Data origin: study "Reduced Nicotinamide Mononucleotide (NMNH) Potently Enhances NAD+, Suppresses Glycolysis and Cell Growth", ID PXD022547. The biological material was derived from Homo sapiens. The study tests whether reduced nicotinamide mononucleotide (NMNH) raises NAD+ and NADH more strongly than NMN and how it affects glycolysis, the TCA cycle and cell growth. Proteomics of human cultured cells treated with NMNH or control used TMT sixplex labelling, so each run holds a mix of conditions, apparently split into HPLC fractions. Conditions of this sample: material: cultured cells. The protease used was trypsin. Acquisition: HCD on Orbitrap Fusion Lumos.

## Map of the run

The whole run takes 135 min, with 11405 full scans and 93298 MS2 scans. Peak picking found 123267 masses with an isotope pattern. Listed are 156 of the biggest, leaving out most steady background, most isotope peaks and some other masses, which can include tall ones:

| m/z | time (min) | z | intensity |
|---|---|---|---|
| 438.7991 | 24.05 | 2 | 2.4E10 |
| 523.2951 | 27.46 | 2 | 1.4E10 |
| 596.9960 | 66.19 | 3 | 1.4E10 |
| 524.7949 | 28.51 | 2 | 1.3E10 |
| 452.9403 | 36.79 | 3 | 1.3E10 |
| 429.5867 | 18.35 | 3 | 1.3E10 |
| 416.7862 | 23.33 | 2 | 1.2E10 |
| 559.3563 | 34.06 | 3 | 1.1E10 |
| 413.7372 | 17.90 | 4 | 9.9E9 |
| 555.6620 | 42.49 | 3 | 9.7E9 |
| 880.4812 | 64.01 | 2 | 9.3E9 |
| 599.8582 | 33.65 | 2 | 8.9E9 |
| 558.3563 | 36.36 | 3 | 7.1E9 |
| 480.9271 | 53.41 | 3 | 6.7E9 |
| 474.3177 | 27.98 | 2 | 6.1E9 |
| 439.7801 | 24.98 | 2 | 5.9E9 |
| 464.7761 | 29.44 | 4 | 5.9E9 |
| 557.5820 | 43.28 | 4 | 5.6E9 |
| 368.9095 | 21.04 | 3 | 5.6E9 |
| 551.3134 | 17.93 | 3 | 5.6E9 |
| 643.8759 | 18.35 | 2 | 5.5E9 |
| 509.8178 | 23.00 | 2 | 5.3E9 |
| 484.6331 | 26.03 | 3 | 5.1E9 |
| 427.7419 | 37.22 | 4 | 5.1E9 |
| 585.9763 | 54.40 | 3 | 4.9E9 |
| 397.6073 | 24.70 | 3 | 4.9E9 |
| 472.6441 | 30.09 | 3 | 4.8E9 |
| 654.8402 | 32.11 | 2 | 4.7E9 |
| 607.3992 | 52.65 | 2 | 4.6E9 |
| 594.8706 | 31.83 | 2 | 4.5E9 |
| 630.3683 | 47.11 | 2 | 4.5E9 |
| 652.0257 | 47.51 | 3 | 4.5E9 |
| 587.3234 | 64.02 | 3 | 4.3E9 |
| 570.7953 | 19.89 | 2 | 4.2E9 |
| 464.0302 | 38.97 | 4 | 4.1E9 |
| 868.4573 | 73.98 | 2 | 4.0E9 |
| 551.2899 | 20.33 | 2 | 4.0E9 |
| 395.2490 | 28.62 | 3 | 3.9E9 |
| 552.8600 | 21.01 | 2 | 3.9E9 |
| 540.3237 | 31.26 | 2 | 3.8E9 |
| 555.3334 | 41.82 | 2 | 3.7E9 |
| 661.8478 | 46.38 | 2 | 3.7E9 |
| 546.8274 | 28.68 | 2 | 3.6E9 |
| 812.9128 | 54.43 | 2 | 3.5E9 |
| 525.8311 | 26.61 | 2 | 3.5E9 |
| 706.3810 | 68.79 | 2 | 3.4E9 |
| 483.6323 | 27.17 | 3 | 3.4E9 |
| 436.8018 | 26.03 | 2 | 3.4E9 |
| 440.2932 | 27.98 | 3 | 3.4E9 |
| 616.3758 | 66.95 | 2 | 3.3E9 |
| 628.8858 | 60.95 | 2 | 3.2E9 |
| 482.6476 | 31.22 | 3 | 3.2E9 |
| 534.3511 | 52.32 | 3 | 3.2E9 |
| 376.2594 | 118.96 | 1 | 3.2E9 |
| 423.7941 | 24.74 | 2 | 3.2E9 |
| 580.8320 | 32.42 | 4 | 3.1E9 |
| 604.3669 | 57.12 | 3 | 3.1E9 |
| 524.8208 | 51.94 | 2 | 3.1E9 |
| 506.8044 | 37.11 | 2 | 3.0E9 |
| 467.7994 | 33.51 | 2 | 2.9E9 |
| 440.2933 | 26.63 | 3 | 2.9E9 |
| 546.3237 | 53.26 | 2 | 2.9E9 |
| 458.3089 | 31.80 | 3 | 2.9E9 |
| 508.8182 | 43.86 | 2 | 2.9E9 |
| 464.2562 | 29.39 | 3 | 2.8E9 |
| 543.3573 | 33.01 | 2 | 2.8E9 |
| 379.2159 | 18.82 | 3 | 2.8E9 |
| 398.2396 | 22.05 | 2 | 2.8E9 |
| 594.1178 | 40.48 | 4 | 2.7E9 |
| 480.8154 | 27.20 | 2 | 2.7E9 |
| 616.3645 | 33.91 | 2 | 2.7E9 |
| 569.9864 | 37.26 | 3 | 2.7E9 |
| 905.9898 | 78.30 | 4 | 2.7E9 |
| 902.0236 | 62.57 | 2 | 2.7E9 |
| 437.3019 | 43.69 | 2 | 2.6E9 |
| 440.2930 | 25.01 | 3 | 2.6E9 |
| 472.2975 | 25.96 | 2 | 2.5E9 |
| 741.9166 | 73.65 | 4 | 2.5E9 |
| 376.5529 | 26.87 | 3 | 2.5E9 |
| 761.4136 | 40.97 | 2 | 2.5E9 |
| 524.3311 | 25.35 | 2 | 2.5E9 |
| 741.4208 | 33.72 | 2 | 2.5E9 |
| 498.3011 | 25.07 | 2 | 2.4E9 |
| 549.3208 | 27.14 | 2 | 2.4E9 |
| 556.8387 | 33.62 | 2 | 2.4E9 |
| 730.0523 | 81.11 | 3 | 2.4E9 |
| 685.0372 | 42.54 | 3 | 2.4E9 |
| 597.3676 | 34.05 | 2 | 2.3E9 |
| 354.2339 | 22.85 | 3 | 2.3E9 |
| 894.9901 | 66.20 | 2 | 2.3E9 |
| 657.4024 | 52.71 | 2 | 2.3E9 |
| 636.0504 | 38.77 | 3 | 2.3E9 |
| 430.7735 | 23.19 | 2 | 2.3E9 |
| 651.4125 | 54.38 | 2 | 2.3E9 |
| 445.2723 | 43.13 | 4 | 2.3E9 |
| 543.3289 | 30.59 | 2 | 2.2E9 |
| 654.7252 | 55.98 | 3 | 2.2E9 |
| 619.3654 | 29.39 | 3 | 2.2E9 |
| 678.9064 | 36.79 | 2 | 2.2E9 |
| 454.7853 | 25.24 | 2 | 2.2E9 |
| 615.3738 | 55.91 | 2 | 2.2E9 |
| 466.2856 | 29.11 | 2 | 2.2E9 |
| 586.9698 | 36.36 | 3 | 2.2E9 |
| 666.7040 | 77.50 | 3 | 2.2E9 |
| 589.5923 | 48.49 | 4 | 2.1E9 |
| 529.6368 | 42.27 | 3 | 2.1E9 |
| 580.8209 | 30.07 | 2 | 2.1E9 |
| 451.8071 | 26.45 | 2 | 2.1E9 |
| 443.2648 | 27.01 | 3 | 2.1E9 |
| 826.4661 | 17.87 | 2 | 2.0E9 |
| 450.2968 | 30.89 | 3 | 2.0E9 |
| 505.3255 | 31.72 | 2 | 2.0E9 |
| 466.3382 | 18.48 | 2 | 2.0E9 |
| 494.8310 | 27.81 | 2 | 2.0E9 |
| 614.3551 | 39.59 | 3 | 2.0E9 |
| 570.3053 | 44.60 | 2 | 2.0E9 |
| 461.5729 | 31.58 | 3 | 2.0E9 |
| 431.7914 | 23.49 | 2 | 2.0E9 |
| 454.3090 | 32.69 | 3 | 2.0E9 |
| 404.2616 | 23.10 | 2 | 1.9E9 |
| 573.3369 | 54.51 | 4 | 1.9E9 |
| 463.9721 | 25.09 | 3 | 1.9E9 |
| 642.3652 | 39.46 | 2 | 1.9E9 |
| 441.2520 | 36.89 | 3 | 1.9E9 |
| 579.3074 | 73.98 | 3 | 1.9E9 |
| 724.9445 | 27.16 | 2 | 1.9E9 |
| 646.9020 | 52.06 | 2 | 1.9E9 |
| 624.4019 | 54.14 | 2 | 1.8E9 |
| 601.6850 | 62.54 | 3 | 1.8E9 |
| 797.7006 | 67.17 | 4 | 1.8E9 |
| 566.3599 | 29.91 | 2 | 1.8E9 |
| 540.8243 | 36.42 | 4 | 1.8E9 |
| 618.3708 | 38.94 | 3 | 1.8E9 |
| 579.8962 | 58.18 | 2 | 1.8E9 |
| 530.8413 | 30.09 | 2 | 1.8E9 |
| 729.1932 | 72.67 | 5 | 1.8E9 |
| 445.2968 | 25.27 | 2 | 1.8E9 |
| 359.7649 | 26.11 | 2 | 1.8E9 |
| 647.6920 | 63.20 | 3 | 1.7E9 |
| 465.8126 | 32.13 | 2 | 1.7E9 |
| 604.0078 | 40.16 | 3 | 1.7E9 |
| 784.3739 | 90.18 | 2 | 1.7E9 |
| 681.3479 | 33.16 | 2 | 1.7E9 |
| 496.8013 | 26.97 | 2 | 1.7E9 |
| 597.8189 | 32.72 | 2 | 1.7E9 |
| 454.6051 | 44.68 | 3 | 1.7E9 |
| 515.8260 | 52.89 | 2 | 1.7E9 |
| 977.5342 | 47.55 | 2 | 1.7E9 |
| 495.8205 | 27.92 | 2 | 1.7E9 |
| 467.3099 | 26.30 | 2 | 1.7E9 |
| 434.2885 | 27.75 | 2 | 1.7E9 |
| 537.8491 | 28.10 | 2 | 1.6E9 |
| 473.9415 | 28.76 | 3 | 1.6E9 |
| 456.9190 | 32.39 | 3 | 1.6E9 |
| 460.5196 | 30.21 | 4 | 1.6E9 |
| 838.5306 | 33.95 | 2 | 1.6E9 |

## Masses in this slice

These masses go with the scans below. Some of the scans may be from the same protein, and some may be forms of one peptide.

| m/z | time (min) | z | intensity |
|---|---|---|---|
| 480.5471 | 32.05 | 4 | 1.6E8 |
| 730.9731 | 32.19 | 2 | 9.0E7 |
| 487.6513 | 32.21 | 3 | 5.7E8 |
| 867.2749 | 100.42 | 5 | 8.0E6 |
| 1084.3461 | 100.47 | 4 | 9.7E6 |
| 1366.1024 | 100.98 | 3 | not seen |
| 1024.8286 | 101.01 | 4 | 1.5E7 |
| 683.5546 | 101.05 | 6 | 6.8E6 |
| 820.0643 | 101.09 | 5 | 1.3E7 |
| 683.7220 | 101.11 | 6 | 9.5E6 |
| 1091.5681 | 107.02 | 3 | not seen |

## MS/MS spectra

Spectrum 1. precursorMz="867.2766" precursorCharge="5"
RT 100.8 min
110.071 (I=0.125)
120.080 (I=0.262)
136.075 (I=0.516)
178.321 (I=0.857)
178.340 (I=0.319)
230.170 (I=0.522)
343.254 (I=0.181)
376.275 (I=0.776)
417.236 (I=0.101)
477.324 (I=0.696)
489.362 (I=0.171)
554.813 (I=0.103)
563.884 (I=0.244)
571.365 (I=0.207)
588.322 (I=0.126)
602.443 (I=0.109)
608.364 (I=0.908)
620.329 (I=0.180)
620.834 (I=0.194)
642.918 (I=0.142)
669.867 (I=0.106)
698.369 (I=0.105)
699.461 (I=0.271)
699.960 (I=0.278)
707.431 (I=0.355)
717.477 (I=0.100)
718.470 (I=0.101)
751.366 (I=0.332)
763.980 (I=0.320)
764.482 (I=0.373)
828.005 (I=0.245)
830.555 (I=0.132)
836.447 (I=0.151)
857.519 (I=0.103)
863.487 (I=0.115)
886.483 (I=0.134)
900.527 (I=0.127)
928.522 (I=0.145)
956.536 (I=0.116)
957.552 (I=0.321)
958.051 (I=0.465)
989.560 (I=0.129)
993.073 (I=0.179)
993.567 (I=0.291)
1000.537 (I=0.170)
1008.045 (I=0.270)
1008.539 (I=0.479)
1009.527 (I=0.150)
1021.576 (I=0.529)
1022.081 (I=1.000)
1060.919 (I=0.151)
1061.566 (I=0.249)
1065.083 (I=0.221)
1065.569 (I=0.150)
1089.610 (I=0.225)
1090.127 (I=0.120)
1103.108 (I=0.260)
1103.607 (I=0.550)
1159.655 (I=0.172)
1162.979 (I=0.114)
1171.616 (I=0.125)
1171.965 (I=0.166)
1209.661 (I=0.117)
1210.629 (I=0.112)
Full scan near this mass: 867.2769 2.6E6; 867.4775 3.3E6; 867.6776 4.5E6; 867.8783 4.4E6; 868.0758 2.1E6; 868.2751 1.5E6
Interpretation: (tmt)-IIDVVK(tmt)TGIEQGSDAGYLC(cam)ESQK(tmt)FGELVMTK(tmt) 99%
Protein: Trifunctional enzyme subunit alpha, mitochondrial (HADHA, P40939)
Annotation:
- Imm-F, 120.080
- Imm-Y, 136.075
- intact tag, 230.170
- b1, 343.254
- y1, 376.275
- y2, 477.324
- b6²⁺, 563.884
- b3, 571.365
- y3, 608.364
- b8²⁺, 642.918
- b9²⁺, 699.461
- b9²⁺ isotope, 699.960
- y4, 707.431
- b10²⁺, 763.980
- b10²⁺ isotope, 764.482
- b11²⁺, 828.005
- b14²⁺, 957.552
- b14²⁺ isotope, 958.051
- y7-NH3, 989.560
- b15²⁺, 993.073
- b15²⁺ isotope, 993.567
- y13²⁺, 1008.045
- y13²⁺ isotope, 1008.539
- b16²⁺, 1021.576
- b16²⁺ isotope, 1022.081
- b17²⁺, 1103.108
- b17²⁺ isotope, 1103.607
- b18²⁺, 1159.655
- b26³⁺, 1171.616

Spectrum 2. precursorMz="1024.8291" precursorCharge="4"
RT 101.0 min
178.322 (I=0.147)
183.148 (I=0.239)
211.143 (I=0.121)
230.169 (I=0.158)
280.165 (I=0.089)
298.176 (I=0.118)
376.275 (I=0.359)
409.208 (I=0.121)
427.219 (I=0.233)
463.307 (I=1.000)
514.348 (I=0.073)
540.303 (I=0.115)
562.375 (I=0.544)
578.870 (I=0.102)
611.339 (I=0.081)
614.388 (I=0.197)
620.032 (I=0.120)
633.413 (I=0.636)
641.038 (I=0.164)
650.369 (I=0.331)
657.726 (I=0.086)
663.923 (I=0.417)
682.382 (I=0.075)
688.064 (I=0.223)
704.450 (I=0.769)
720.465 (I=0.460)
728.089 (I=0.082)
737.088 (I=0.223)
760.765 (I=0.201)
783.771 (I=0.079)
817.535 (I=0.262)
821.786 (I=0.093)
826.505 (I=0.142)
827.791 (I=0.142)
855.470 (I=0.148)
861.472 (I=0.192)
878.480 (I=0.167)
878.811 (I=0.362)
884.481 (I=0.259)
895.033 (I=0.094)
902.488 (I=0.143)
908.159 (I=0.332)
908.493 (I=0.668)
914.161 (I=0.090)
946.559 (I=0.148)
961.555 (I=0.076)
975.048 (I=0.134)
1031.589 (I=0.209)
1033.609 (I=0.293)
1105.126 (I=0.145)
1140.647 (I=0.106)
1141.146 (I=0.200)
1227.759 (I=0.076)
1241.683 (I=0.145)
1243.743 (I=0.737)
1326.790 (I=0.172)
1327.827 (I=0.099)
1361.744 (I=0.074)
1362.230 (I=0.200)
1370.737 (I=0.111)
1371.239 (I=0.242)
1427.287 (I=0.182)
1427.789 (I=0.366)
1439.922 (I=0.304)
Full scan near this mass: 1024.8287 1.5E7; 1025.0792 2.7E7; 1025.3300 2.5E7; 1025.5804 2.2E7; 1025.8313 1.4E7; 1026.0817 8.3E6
Interpretation: (tmt)-VLK(tmt)EVEAVIPDHC(cam)IFASNTSALPISEIAAVSK(tmt) 99%
Protein: Trifunctional enzyme subunit alpha, mitochondrial (HADHA, P40939)
Annotation:
- IP-CO internal, 183.148
- IP internal, 211.143
- intact tag, 230.169
- PIS-H2O internal, 280.165
- PIS internal, 298.176
- y1, 376.275
- PISE internal, 427.219
- y2, 463.307
- b5²⁺, 514.348
- PISEI internal, 540.303
- y3, 562.375
- b6²⁺, 578.870
- PISEIA internal, 611.339
- b7²⁺, 614.388
- y4, 633.413
- b13³⁺, 650.369
- b8²⁺, 663.923
- b14³⁺, 688.064
- y5, 704.450
- b9²⁺, 720.465
- b15³⁺, 737.088
- b16³⁺, 760.765
- y6, 817.535
- b11²⁺, 826.505
- b18³⁺, 827.791
- b19³⁺, 861.472
- b12²⁺, 895.033
- b21³⁺, 914.161
- b13²⁺, 975.048
- b14²⁺, 1031.589
- y8, 1033.609
- b15²⁺, 1105.126
- b16²⁺, 1140.647
- b16²⁺ isotope, 1141.146
- y10, 1243.743
- b21-H2O²⁺, 1361.744
- b21-NH3²⁺, 1362.230
- b21²⁺, 1370.737
- b21²⁺ isotope, 1371.239
- b22²⁺, 1427.287
- b22²⁺ isotope, 1427.789
- b9, 1439.922

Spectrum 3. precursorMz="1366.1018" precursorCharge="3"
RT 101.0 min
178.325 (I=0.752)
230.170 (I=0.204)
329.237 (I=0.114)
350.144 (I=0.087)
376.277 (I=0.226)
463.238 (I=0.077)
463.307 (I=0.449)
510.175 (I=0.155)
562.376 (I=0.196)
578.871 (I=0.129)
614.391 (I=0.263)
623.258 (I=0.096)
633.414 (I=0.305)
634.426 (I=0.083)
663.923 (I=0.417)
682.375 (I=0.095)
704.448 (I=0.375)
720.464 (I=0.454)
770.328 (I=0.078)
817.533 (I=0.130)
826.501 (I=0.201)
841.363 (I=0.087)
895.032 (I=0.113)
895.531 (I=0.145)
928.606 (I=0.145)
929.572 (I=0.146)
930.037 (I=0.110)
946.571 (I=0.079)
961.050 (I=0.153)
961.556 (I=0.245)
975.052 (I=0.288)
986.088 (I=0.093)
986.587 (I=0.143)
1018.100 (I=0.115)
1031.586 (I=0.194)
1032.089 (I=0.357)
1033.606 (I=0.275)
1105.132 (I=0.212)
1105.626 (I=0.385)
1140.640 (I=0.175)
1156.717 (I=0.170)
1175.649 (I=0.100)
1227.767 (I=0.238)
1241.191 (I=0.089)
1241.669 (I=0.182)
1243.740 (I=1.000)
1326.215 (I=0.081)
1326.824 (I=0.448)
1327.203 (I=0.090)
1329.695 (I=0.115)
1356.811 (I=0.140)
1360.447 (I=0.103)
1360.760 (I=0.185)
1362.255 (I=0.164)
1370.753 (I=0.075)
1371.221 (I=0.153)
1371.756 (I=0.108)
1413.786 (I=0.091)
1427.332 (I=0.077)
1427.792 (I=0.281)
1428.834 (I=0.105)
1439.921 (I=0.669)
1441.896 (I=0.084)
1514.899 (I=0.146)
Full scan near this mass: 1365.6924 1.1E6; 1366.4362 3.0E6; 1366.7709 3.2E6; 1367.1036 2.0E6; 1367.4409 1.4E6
Same neutral mass as scan 2, in a different charge state and at about the same time. Recurring here: scan 2's y1, y2, y3, y4, y5, y6, y8 and y10.
Interpretation: (tmt)-VLK(tmt)EVEAVIPDHC(cam)IFASNTSALPISEIAAVSK(tmt) 99%
Protein: Trifunctional enzyme subunit alpha, mitochondrial (HADHA, P40939)
Annotation:
- intact tag, 230.170
- b1, 329.237
- PDH internal, 350.144
- y1, 376.277
- y2, 463.307
- PDHC(cam) internal, 510.175
- y3, 562.376
- b6²⁺, 578.871
- b7²⁺, 614.391
- PDHC(cam)I internal, 623.258
- y4, 633.414
- b8²⁺, 663.923
- y5, 704.448
- b9²⁺, 720.464
- PDHC(cam)IF internal, 770.328
- y6, 817.533
- b11²⁺, 826.501
- b12²⁺, 895.032
- b12²⁺ isotope, 895.531
- b4, 928.606
- y7, 946.571
- b13²⁺, 975.052
- b14²⁺, 1031.586
- b14²⁺ isotope, 1032.089
- y8, 1033.606
- b15²⁺, 1105.132
- b15²⁺ isotope, 1105.626
- b16²⁺, 1140.640
- b6, 1156.717
- b17-NH3²⁺, 1175.649
- b7, 1227.767
- b18²⁺, 1241.191
- y10, 1243.740
- b20-H2O²⁺, 1326.215
- b8, 1326.824
- y11, 1356.811
- prec-NH3³⁺, 1360.447
- b21²⁺, 1370.753
- b9, 1439.921
- y13, 1514.899

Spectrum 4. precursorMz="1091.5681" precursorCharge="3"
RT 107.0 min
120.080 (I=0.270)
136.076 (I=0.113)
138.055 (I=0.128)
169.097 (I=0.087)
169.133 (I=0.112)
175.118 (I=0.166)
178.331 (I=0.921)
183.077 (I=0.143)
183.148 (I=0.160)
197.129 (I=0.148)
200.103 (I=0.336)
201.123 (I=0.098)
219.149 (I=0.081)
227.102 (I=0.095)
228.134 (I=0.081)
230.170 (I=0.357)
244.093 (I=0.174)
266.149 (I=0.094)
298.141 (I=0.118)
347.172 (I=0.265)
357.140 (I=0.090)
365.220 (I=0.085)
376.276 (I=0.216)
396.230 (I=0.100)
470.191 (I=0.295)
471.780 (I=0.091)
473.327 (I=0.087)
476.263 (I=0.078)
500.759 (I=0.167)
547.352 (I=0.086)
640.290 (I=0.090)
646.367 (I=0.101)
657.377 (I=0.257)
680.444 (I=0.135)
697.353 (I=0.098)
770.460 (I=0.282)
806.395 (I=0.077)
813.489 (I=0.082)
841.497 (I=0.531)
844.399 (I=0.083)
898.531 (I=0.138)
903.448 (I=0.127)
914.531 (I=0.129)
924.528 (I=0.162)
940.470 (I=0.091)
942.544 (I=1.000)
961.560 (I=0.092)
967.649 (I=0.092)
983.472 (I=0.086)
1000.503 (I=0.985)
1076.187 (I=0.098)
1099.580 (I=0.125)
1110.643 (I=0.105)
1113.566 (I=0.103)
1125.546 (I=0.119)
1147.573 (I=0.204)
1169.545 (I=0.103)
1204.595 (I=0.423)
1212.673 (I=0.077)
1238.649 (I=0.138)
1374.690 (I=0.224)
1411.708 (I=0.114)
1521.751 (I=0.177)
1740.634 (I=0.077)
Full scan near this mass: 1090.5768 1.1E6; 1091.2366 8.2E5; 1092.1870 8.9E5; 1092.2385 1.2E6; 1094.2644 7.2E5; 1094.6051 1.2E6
Interpretation: (tmt)-QEGILATPAEGDIGAVFGLGFPPC(cam)LGGPFR 99%
Protein: Trifunctional enzyme subunit alpha, mitochondrial (HADHA, P40939)
Annotation:
- Imm-F, 120.080
- PA internal, 169.097
- y1, 175.118
- GAV internal, 228.134
- intact tag, 230.170
- PAE internal, 298.141
- PAEGD internal, 470.191
- y4, 476.263
- y9²⁺, 500.759
- y6, 646.367
- b4, 657.377
- b5, 770.460
- y7, 806.395
- b6, 841.497
- y8, 903.448
- b7-H2O, 924.528
- b7, 942.544
- y9-NH3, 983.472
- y9, 1000.503
- b9, 1110.643
- y10, 1147.573
- y11, 1204.595
- y13, 1374.690
- b12, 1411.708
- y14, 1521.751

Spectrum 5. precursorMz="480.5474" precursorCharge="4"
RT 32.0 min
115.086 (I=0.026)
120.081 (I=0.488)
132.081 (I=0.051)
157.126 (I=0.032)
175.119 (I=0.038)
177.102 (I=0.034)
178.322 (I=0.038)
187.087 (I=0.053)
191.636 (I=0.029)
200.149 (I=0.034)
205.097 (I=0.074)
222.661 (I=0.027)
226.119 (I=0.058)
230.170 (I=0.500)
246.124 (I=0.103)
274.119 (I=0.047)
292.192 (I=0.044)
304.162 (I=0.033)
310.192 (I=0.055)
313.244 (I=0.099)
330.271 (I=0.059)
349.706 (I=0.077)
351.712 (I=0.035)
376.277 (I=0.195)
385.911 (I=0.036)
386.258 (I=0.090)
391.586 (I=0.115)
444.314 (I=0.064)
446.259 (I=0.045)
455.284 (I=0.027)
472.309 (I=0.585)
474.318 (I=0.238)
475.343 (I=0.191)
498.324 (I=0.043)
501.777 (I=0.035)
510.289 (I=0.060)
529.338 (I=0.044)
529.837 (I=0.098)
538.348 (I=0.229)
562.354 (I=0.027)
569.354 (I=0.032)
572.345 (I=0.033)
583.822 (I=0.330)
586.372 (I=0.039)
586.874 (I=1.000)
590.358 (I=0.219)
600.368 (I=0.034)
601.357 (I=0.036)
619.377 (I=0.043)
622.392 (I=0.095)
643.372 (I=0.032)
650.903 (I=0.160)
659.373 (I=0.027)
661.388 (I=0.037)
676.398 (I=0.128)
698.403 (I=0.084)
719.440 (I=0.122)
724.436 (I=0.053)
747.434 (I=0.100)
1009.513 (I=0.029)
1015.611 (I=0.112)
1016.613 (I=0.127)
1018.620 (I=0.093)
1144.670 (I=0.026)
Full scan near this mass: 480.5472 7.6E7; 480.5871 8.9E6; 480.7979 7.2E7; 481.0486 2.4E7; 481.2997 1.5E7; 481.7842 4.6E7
Interpretation: NK(tmt)FGAPQK(tmt)DVK(tmt) 99%
Protein: Trifunctional enzyme subunit alpha, mitochondrial (HADHA, P40939)
Annotation:
- Imm-F, 120.081
- FG-CO internal, 177.102
- FG internal, 205.097
- PQ internal, 226.119
- intact tag, 230.170
- b3²⁺, 310.192
- y1, 376.277
- y6³⁺, 391.586
- a2, 444.314
- b2-NH3, 455.284
- b2, 472.309
- y4²⁺, 474.318
- y2, 475.343
- y5-H2O²⁺, 529.338
- y5-NH3²⁺, 529.837
- y5²⁺, 538.348
- K(tmt)FG internal, 562.354
- y6²⁺, 586.874
- b3, 619.377
- y7²⁺, 622.392
- y8²⁺, 650.903
- b4-NH3, 659.373
- b4, 676.398
- PQK(tmt)D internal, 698.403
- a5, 719.440
- y9²⁺, 724.436
- b5, 747.434

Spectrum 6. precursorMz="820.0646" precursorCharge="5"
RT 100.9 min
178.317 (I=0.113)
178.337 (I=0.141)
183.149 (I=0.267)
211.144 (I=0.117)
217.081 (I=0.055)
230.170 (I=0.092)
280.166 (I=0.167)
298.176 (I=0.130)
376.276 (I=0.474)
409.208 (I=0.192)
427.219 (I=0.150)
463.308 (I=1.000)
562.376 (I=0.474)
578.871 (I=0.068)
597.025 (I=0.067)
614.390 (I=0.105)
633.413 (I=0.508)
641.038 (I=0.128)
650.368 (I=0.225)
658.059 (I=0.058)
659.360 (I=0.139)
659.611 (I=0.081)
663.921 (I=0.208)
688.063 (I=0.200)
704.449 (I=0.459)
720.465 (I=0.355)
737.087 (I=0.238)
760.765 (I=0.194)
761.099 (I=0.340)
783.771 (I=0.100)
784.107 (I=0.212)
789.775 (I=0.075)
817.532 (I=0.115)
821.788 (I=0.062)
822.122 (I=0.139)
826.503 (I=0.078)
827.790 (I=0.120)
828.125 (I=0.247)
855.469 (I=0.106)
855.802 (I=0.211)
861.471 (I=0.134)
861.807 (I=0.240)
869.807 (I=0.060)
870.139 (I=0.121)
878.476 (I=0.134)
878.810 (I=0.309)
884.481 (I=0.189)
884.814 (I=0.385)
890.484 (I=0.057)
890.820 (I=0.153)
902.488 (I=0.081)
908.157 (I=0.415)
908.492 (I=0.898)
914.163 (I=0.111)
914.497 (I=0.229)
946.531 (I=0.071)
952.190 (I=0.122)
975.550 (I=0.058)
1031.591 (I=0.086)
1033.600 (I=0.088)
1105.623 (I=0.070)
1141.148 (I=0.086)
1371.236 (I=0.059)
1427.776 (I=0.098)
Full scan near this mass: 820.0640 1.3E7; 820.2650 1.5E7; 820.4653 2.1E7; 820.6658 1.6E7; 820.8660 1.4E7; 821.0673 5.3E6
The same neutral mass as scan 2, in a different charge state and at about the same time. The peaks in common include scan 2's b21³⁺, y1, y2, y3, y4, y5, y6 and y8.
Interpretation: (tmt)-VLK(tmt)EVEAVIPDHC(cam)IFASNTSALPISEIAAVSK(tmt) 99%
Protein: Trifunctional enzyme subunit alpha, mitochondrial (HADHA, P40939)
Annotation:
- IP-CO internal, 183.149
- IP internal, 211.144
- SE internal, 217.081
- intact tag, 230.170
- PIS-H2O internal, 280.166
- PIS internal, 298.176
- y1, 376.276
- PISE internal, 427.219
- y2, 463.308
- y3, 562.376
- b6²⁺, 578.871
- b12³⁺, 597.025
- b7²⁺, 614.390
- y4, 633.413
- b13³⁺, 650.368
- b8²⁺, 663.921
- b14³⁺, 688.063
- y5, 704.449
- b9²⁺, 720.465
- b15³⁺, 737.087
- b16³⁺, 760.765
- b16³⁺ isotope, 761.099
- b17³⁺, 789.775
- y6, 817.532
- b11²⁺, 826.503
- b18³⁺, 827.790
- b18³⁺ isotope, 828.125
- b19³⁺, 861.471
- b19³⁺ isotope, 861.807
- b20³⁺, 890.484
- b20³⁺ isotope, 890.820
- b21³⁺, 914.163
- b21³⁺ isotope, 914.497
- b14²⁺, 1031.591
- y8, 1033.600

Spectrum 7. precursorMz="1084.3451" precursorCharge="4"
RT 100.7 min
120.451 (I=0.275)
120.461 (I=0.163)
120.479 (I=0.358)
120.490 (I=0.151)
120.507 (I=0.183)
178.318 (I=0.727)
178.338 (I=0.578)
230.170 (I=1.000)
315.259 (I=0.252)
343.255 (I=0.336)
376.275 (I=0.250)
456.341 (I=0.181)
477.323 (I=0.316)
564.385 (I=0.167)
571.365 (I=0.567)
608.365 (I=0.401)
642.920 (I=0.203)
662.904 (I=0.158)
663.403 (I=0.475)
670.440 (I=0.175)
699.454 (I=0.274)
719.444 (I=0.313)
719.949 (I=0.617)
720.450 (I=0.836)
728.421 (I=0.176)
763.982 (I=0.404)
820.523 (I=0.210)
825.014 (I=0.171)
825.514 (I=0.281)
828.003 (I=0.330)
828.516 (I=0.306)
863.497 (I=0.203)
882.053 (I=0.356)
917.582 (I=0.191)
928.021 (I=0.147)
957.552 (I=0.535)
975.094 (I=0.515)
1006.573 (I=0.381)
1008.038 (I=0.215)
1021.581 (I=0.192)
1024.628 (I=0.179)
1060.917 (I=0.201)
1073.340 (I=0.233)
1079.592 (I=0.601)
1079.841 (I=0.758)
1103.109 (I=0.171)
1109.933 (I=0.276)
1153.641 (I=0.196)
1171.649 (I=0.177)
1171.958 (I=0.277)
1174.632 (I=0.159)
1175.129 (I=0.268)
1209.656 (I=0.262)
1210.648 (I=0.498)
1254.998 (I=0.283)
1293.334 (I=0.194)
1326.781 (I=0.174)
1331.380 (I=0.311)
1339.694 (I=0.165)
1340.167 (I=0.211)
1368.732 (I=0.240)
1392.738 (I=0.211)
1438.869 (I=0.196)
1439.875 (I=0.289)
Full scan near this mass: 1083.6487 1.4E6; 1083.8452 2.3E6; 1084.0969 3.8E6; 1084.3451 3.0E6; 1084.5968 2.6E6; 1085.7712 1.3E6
Interpretation: (tmt)-IIDVVK(tmt)TGIEQGSDAGYLC(cam)ESQK(tmt)FGELVMTK(tmt) as its M+2 isotope 99%
Protein: Trifunctional enzyme subunit alpha, mitochondrial (HADHA, P40939)
Annotation:
- intact tag, 230.170
- a1, 315.259
- b1, 343.255
- y1, 376.275
- b2, 456.341
- y2, 477.323
- b3, 571.365
- y3, 608.365
- b8²⁺, 642.920
- b4, 670.440
- b9²⁺, 699.454
- b10²⁺, 763.982
- y5, 820.523
- b11²⁺, 828.003
- y11²⁺, 863.497
- y12²⁺, 928.021
- b14²⁺, 957.552
- y7, 1006.573
- y13²⁺, 1008.038
- b16²⁺, 1021.581
- prec-NH3⁴⁺, 1079.592
- prec-NH3⁴⁺ isotope, 1079.841
- b17²⁺, 1103.109
- y8, 1153.641
- y16²⁺, 1174.632
- y16²⁺ isotope, 1175.129
- y20²⁺, 1339.694

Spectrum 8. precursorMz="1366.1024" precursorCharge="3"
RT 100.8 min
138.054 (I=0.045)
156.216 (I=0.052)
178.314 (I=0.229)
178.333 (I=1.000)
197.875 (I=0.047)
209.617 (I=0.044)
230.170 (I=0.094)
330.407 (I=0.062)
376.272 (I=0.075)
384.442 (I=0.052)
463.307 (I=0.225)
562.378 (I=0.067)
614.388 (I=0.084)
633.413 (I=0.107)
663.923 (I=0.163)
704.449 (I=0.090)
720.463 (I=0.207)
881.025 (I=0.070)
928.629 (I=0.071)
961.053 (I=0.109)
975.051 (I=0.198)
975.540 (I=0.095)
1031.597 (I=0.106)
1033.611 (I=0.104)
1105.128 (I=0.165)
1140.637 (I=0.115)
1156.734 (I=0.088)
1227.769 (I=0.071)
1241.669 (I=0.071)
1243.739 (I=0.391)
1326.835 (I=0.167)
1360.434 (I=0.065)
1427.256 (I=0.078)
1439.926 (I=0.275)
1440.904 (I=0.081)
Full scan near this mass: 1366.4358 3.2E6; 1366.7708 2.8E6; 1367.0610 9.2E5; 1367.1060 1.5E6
The same neutral mass as scan 6, in a different charge state and at about the same time. The peaks in common include scan 6's b9²⁺, b14²⁺, y1, y2, y3, y4, y5 and y8.
Interpretation: (tmt)-VLK(tmt)EVEAVIPDHC(cam)IFASNTSALPISEIAAVSK(tmt) 99%
Protein: Trifunctional enzyme subunit alpha, mitochondrial (HADHA, P40939)
Annotation:
- intact tag, 230.170
- y1, 376.272
- y2, 463.307
- y3, 562.378
- b7²⁺, 614.388
- y4, 633.413
- b8²⁺, 663.923
- y5, 704.449
- b9²⁺, 720.463
- b4, 928.629
- b13²⁺, 975.051
- b14²⁺, 1031.597
- y8, 1033.611
- b15²⁺, 1105.128
- b16²⁺, 1140.637
- b6, 1156.734
- b7, 1227.769
- y10, 1243.739
- b8, 1326.835
- prec-NH3³⁺, 1360.434
- b9, 1439.926

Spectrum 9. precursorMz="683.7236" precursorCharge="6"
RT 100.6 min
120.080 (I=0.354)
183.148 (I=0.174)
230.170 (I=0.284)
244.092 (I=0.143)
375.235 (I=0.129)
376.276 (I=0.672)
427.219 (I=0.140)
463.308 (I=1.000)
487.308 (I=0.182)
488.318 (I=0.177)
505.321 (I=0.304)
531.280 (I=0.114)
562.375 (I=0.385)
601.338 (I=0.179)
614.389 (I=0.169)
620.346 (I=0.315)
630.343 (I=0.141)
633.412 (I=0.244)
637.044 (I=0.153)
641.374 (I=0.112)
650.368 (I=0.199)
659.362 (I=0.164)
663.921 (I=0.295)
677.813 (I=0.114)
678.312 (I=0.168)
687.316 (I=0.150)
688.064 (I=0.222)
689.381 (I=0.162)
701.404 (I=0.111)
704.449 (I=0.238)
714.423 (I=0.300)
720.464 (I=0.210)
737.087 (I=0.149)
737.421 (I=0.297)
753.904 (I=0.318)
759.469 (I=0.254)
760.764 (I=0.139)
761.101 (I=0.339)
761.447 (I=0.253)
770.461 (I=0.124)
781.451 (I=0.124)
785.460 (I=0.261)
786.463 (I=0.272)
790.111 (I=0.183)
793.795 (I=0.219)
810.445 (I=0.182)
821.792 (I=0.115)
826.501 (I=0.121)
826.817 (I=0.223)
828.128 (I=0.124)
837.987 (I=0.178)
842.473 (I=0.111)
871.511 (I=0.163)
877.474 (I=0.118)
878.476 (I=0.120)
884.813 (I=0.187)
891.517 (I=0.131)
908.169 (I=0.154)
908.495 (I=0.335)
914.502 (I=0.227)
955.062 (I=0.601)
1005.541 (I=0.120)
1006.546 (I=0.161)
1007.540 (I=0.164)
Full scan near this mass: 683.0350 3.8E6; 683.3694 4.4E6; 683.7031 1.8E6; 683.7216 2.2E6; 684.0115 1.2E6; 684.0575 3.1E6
Interpretation: (tmt)-VLK(tmt)EVEAVIPDHC(cam)IFASNTSALPISEIAAVSK(tmt) as its M+1 isotope 90%
Protein: Trifunctional enzyme subunit alpha, mitochondrial (HADHA, P40939)
Annotation:
- Imm-F, 120.080
- intact tag, 230.170
- y1, 376.276
- PISE internal, 427.219
- y2, 463.308
- y3, 562.375
- b7²⁺, 614.389
- y4, 633.412
- b13³⁺, 650.368
- b8²⁺, 663.921
- b14³⁺, 688.064
- y5, 704.449
- b9²⁺, 720.464
- b15³⁺, 737.087
- b15³⁺ isotope, 737.421
- b16³⁺, 760.764
- b16³⁺ isotope, 761.101
- b11²⁺, 826.501

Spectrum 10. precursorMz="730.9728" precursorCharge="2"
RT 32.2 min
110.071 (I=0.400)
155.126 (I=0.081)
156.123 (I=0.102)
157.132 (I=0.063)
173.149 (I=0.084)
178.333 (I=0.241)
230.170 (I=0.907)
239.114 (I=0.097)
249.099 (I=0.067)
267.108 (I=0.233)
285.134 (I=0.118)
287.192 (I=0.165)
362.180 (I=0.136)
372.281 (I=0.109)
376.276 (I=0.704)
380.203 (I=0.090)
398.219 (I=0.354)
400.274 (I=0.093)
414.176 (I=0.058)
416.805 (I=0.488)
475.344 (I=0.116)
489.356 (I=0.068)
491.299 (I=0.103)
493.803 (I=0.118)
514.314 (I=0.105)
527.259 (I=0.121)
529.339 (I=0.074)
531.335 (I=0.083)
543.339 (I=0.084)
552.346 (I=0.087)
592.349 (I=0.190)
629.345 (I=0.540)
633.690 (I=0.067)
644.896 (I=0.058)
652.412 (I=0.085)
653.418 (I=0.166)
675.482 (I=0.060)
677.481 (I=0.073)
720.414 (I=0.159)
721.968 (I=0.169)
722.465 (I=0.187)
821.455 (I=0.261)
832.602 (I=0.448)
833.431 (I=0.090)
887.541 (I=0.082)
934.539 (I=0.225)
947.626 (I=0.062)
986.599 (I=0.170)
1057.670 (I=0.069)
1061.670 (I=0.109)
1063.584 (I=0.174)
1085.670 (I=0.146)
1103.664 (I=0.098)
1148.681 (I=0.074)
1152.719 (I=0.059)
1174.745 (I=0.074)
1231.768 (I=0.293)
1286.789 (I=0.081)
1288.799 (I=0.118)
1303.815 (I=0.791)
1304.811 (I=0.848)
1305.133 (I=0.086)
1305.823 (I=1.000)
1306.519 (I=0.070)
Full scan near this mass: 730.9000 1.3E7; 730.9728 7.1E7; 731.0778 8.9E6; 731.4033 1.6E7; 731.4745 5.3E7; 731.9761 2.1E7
Interpretation: (tmt)-GLNDK(tmt)VK(tmt) 99%
Protein: Trifunctional enzyme subunit alpha, mitochondrial (HADHA, P40939)
Annotation:
- intact tag, 230.170
- b1, 287.192
- a2, 372.281
- y1, 376.276
- b2, 400.274
- y2, 475.344
- b5²⁺, 493.803
- b3, 514.314
- y5²⁺, 531.335
- b6²⁺, 543.339
- b4, 629.345
- prec-H2O²⁺, 721.968
- prec-NH3²⁺, 722.465
- y3, 832.602
- y4, 947.626
- b5, 986.599
- a6, 1057.670
- y5, 1061.670
- b6, 1085.670
- y6, 1174.745

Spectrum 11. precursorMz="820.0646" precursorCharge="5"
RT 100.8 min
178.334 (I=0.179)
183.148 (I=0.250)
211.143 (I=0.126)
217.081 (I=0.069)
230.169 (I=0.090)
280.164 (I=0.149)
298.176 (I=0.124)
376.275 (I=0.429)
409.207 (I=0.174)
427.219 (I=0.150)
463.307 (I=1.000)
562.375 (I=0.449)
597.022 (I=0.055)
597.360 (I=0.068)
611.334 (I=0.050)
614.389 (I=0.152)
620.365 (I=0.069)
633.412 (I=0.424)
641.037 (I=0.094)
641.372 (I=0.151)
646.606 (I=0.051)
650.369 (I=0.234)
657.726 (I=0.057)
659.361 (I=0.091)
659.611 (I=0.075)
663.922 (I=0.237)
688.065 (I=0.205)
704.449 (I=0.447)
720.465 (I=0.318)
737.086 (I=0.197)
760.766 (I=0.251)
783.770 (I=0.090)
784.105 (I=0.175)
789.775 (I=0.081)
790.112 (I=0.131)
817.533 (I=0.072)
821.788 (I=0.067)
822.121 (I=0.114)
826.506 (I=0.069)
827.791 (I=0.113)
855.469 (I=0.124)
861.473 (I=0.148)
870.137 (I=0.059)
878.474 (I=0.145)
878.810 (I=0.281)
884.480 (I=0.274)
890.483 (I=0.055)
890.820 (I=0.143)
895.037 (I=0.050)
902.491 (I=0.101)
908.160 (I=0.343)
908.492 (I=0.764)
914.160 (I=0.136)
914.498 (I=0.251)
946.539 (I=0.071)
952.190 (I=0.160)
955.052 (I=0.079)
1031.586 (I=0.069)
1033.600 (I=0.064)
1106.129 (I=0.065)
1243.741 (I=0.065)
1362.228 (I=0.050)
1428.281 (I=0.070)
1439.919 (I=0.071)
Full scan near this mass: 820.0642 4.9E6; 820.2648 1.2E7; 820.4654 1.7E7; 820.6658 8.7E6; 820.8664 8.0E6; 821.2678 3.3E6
The same precursor as scan 6 and at about the same time. Shared peaks include scan 6's b21³⁺, y1, y2, y3, y4, y5, y6 and y8.
Interpretation: (tmt)-VLK(tmt)EVEAVIPDHC(cam)IFASNTSALPISEIAAVSK(tmt) 99%
Protein: Trifunctional enzyme subunit alpha, mitochondrial (HADHA, P40939)
Annotation:
- IP-CO internal, 183.148
- IP internal, 211.143
- SE internal, 217.081
- intact tag, 230.169
- PIS-H2O internal, 280.164
- PIS internal, 298.176
- y1, 376.275
- PISE internal, 427.219
- y2, 463.307
- y3, 562.375
- b12³⁺, 597.022
- b12³⁺ isotope, 597.360
- PISEIA internal, 611.334
- b7²⁺, 614.389
- y4, 633.412
- b13³⁺, 650.369
- b8²⁺, 663.922
- b14³⁺, 688.065
- y5, 704.449
- b9²⁺, 720.465
- b15³⁺, 737.086
- b16³⁺, 760.766
- b17³⁺, 789.775
- b17³⁺ isotope, 790.112
- y6, 817.533
- b11²⁺, 826.506
- b18³⁺, 827.791
- b19³⁺, 861.473
- b20³⁺, 890.483
- b20³⁺ isotope, 890.820
- b12²⁺, 895.037
- b21³⁺, 914.160
- b21³⁺ isotope, 914.498
- b14²⁺, 1031.586
- y8, 1033.600
- y10, 1243.741
- b21-NH3²⁺, 1362.228
- b9, 1439.919

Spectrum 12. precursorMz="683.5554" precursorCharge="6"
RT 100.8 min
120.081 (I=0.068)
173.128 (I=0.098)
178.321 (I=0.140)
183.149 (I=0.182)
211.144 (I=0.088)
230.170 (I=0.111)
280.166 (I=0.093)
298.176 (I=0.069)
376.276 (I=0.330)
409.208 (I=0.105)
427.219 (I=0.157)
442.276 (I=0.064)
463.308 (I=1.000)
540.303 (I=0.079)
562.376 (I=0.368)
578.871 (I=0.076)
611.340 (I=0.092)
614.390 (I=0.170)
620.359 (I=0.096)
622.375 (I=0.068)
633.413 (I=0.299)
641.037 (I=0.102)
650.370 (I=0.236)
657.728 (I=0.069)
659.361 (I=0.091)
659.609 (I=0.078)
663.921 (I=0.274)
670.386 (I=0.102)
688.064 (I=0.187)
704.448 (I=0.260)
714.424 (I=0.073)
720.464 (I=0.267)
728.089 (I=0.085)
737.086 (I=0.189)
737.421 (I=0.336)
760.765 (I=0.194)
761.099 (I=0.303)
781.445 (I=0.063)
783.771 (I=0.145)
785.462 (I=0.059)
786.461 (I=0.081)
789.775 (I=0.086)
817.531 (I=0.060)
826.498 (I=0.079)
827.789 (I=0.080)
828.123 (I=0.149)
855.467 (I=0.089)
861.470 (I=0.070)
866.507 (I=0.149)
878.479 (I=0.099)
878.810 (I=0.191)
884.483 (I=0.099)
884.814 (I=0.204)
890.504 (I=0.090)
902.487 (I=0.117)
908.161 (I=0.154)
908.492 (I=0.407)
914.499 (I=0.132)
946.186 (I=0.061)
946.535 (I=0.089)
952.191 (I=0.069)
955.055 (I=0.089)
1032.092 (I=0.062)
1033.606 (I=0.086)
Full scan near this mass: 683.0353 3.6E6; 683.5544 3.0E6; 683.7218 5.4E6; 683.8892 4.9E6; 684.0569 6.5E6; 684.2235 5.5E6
The same neutral mass as scan 2, at another charge and at about the same time. Shared peaks include that scan's b19³⁺, y1, y2, y3, y4, y5, y6 and y8.
Interpretation: (tmt)-VLK(tmt)EVEAVIPDHC(cam)IFASNTSALPISEIAAVSK(tmt) 99%
Protein: Trifunctional enzyme subunit alpha, mitochondrial (HADHA, P40939)
Annotation:
- Imm-F, 120.081
- IP-CO internal, 183.149
- IP internal, 211.144
- intact tag, 230.170
- PIS-H2O internal, 280.166
- PIS internal, 298.176
- y1, 376.276
- PISE internal, 427.219
- y2, 463.308
- PISEI internal, 540.303
- y3, 562.376
- b6²⁺, 578.871
- PISEIA internal, 611.340
- b7²⁺, 614.390
- y10²⁺, 622.375
- y4, 633.413
- b13³⁺, 650.370
- b8²⁺, 663.921
- b14³⁺, 688.064
- y5, 704.448
- b9²⁺, 720.464
- b15³⁺, 737.086
- b15³⁺ isotope, 737.421
- b16³⁺, 760.765
- b16³⁺ isotope, 761.099
- b17³⁺, 789.775
- y6, 817.531
- b11²⁺, 826.498
- b18³⁺, 827.789
- b18³⁺ isotope, 828.123
- b19³⁺, 861.470
- y8, 1033.606

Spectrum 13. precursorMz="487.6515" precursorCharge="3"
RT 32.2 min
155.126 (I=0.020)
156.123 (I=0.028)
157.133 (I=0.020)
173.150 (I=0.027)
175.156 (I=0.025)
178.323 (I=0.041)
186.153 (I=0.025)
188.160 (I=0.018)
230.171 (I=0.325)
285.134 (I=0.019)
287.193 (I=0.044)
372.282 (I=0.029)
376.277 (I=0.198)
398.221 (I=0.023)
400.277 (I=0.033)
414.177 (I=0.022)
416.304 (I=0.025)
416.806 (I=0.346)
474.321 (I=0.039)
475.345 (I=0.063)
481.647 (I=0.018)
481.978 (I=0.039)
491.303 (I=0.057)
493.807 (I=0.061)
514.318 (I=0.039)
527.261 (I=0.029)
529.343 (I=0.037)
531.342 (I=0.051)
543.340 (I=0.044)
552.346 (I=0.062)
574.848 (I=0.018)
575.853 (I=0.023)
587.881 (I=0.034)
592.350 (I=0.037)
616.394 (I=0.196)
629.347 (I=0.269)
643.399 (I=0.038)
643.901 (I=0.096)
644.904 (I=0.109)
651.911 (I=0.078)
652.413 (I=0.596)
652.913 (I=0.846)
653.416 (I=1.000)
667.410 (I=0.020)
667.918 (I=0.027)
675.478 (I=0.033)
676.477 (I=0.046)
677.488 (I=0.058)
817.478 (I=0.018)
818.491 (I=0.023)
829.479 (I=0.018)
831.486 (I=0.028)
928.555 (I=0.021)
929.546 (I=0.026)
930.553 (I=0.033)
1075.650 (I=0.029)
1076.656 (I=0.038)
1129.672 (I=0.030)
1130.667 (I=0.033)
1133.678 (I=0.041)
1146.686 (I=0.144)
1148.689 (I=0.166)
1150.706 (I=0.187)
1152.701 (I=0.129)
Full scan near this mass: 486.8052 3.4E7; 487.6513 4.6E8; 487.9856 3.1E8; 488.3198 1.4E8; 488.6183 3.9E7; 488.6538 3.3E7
Same neutral mass as scan 10, at another charge and at about the same time. Recurring here: that scan's b2, b3, b4, b5²⁺, b6²⁺, y1, y2 and y5²⁺.
Interpretation: (tmt)-GLNDK(tmt)VK(tmt) 99%
Protein: Trifunctional enzyme subunit alpha, mitochondrial (HADHA, P40939)
Annotation:
- intact tag, 230.171
- b1, 287.193
- a2, 372.282
- y1, 376.277
- b2, 400.277
- y3²⁺, 416.806
- y4²⁺, 474.321
- y2, 475.345
- prec-H2O³⁺, 481.647
- prec-NH3³⁺, 481.978
- b5²⁺, 493.807
- b3, 514.318
- y5²⁺, 531.342
- b6²⁺, 543.340
- y6²⁺, 587.881
- b4, 629.347

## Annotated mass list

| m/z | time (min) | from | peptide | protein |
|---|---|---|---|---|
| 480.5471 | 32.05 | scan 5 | NK(tmt)FGAPQK(tmt)DVK(tmt) | HADHA |
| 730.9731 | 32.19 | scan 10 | (tmt)-GLNDK(tmt)VK(tmt) | HADHA |
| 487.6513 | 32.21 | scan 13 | (tmt)-GLNDK(tmt)VK(tmt) | HADHA |
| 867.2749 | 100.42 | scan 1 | (tmt)-IIDVVK(tmt)TGIEQGSDAGYLC(cam)ESQK(tmt)FGELVMTK(tmt) | HADHA |
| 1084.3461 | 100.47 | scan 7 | (tmt)-IIDVVK(tmt)TGIEQGSDAGYLC(cam)ESQK(tmt)FGELVMTK(tmt) as its M+2 isotope | HADHA |
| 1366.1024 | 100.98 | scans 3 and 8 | (tmt)-VLK(tmt)EVEAVIPDHC(cam)IFASNTSALPISEIAAVSK(tmt) | HADHA |
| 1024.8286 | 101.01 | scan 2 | (tmt)-VLK(tmt)EVEAVIPDHC(cam)IFASNTSALPISEIAAVSK(tmt) | HADHA |
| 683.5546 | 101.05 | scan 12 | (tmt)-VLK(tmt)EVEAVIPDHC(cam)IFASNTSALPISEIAAVSK(tmt) | HADHA |
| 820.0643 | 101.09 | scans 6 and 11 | (tmt)-VLK(tmt)EVEAVIPDHC(cam)IFASNTSALPISEIAAVSK(tmt) | HADHA |
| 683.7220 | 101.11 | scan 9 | (tmt)-VLK(tmt)EVEAVIPDHC(cam)IFASNTSALPISEIAAVSK(tmt) as its M+1 isotope | HADHA |
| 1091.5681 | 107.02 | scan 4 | (tmt)-QEGILATPAEGDIGAVFGLGFPPC(cam)LGGPFR | HADHA |

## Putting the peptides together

- Scans 1, 2, 3, 4, 5, 6, 7, 8, 9, 10, 11, 12 and 13: 5 peptides of Trifunctional enzyme subunit alpha, mitochondrial (HADHA, P40939). These scans cover residues 304-334, 352-362, 407-413, 458-489 and 690-719 of its 763 residues.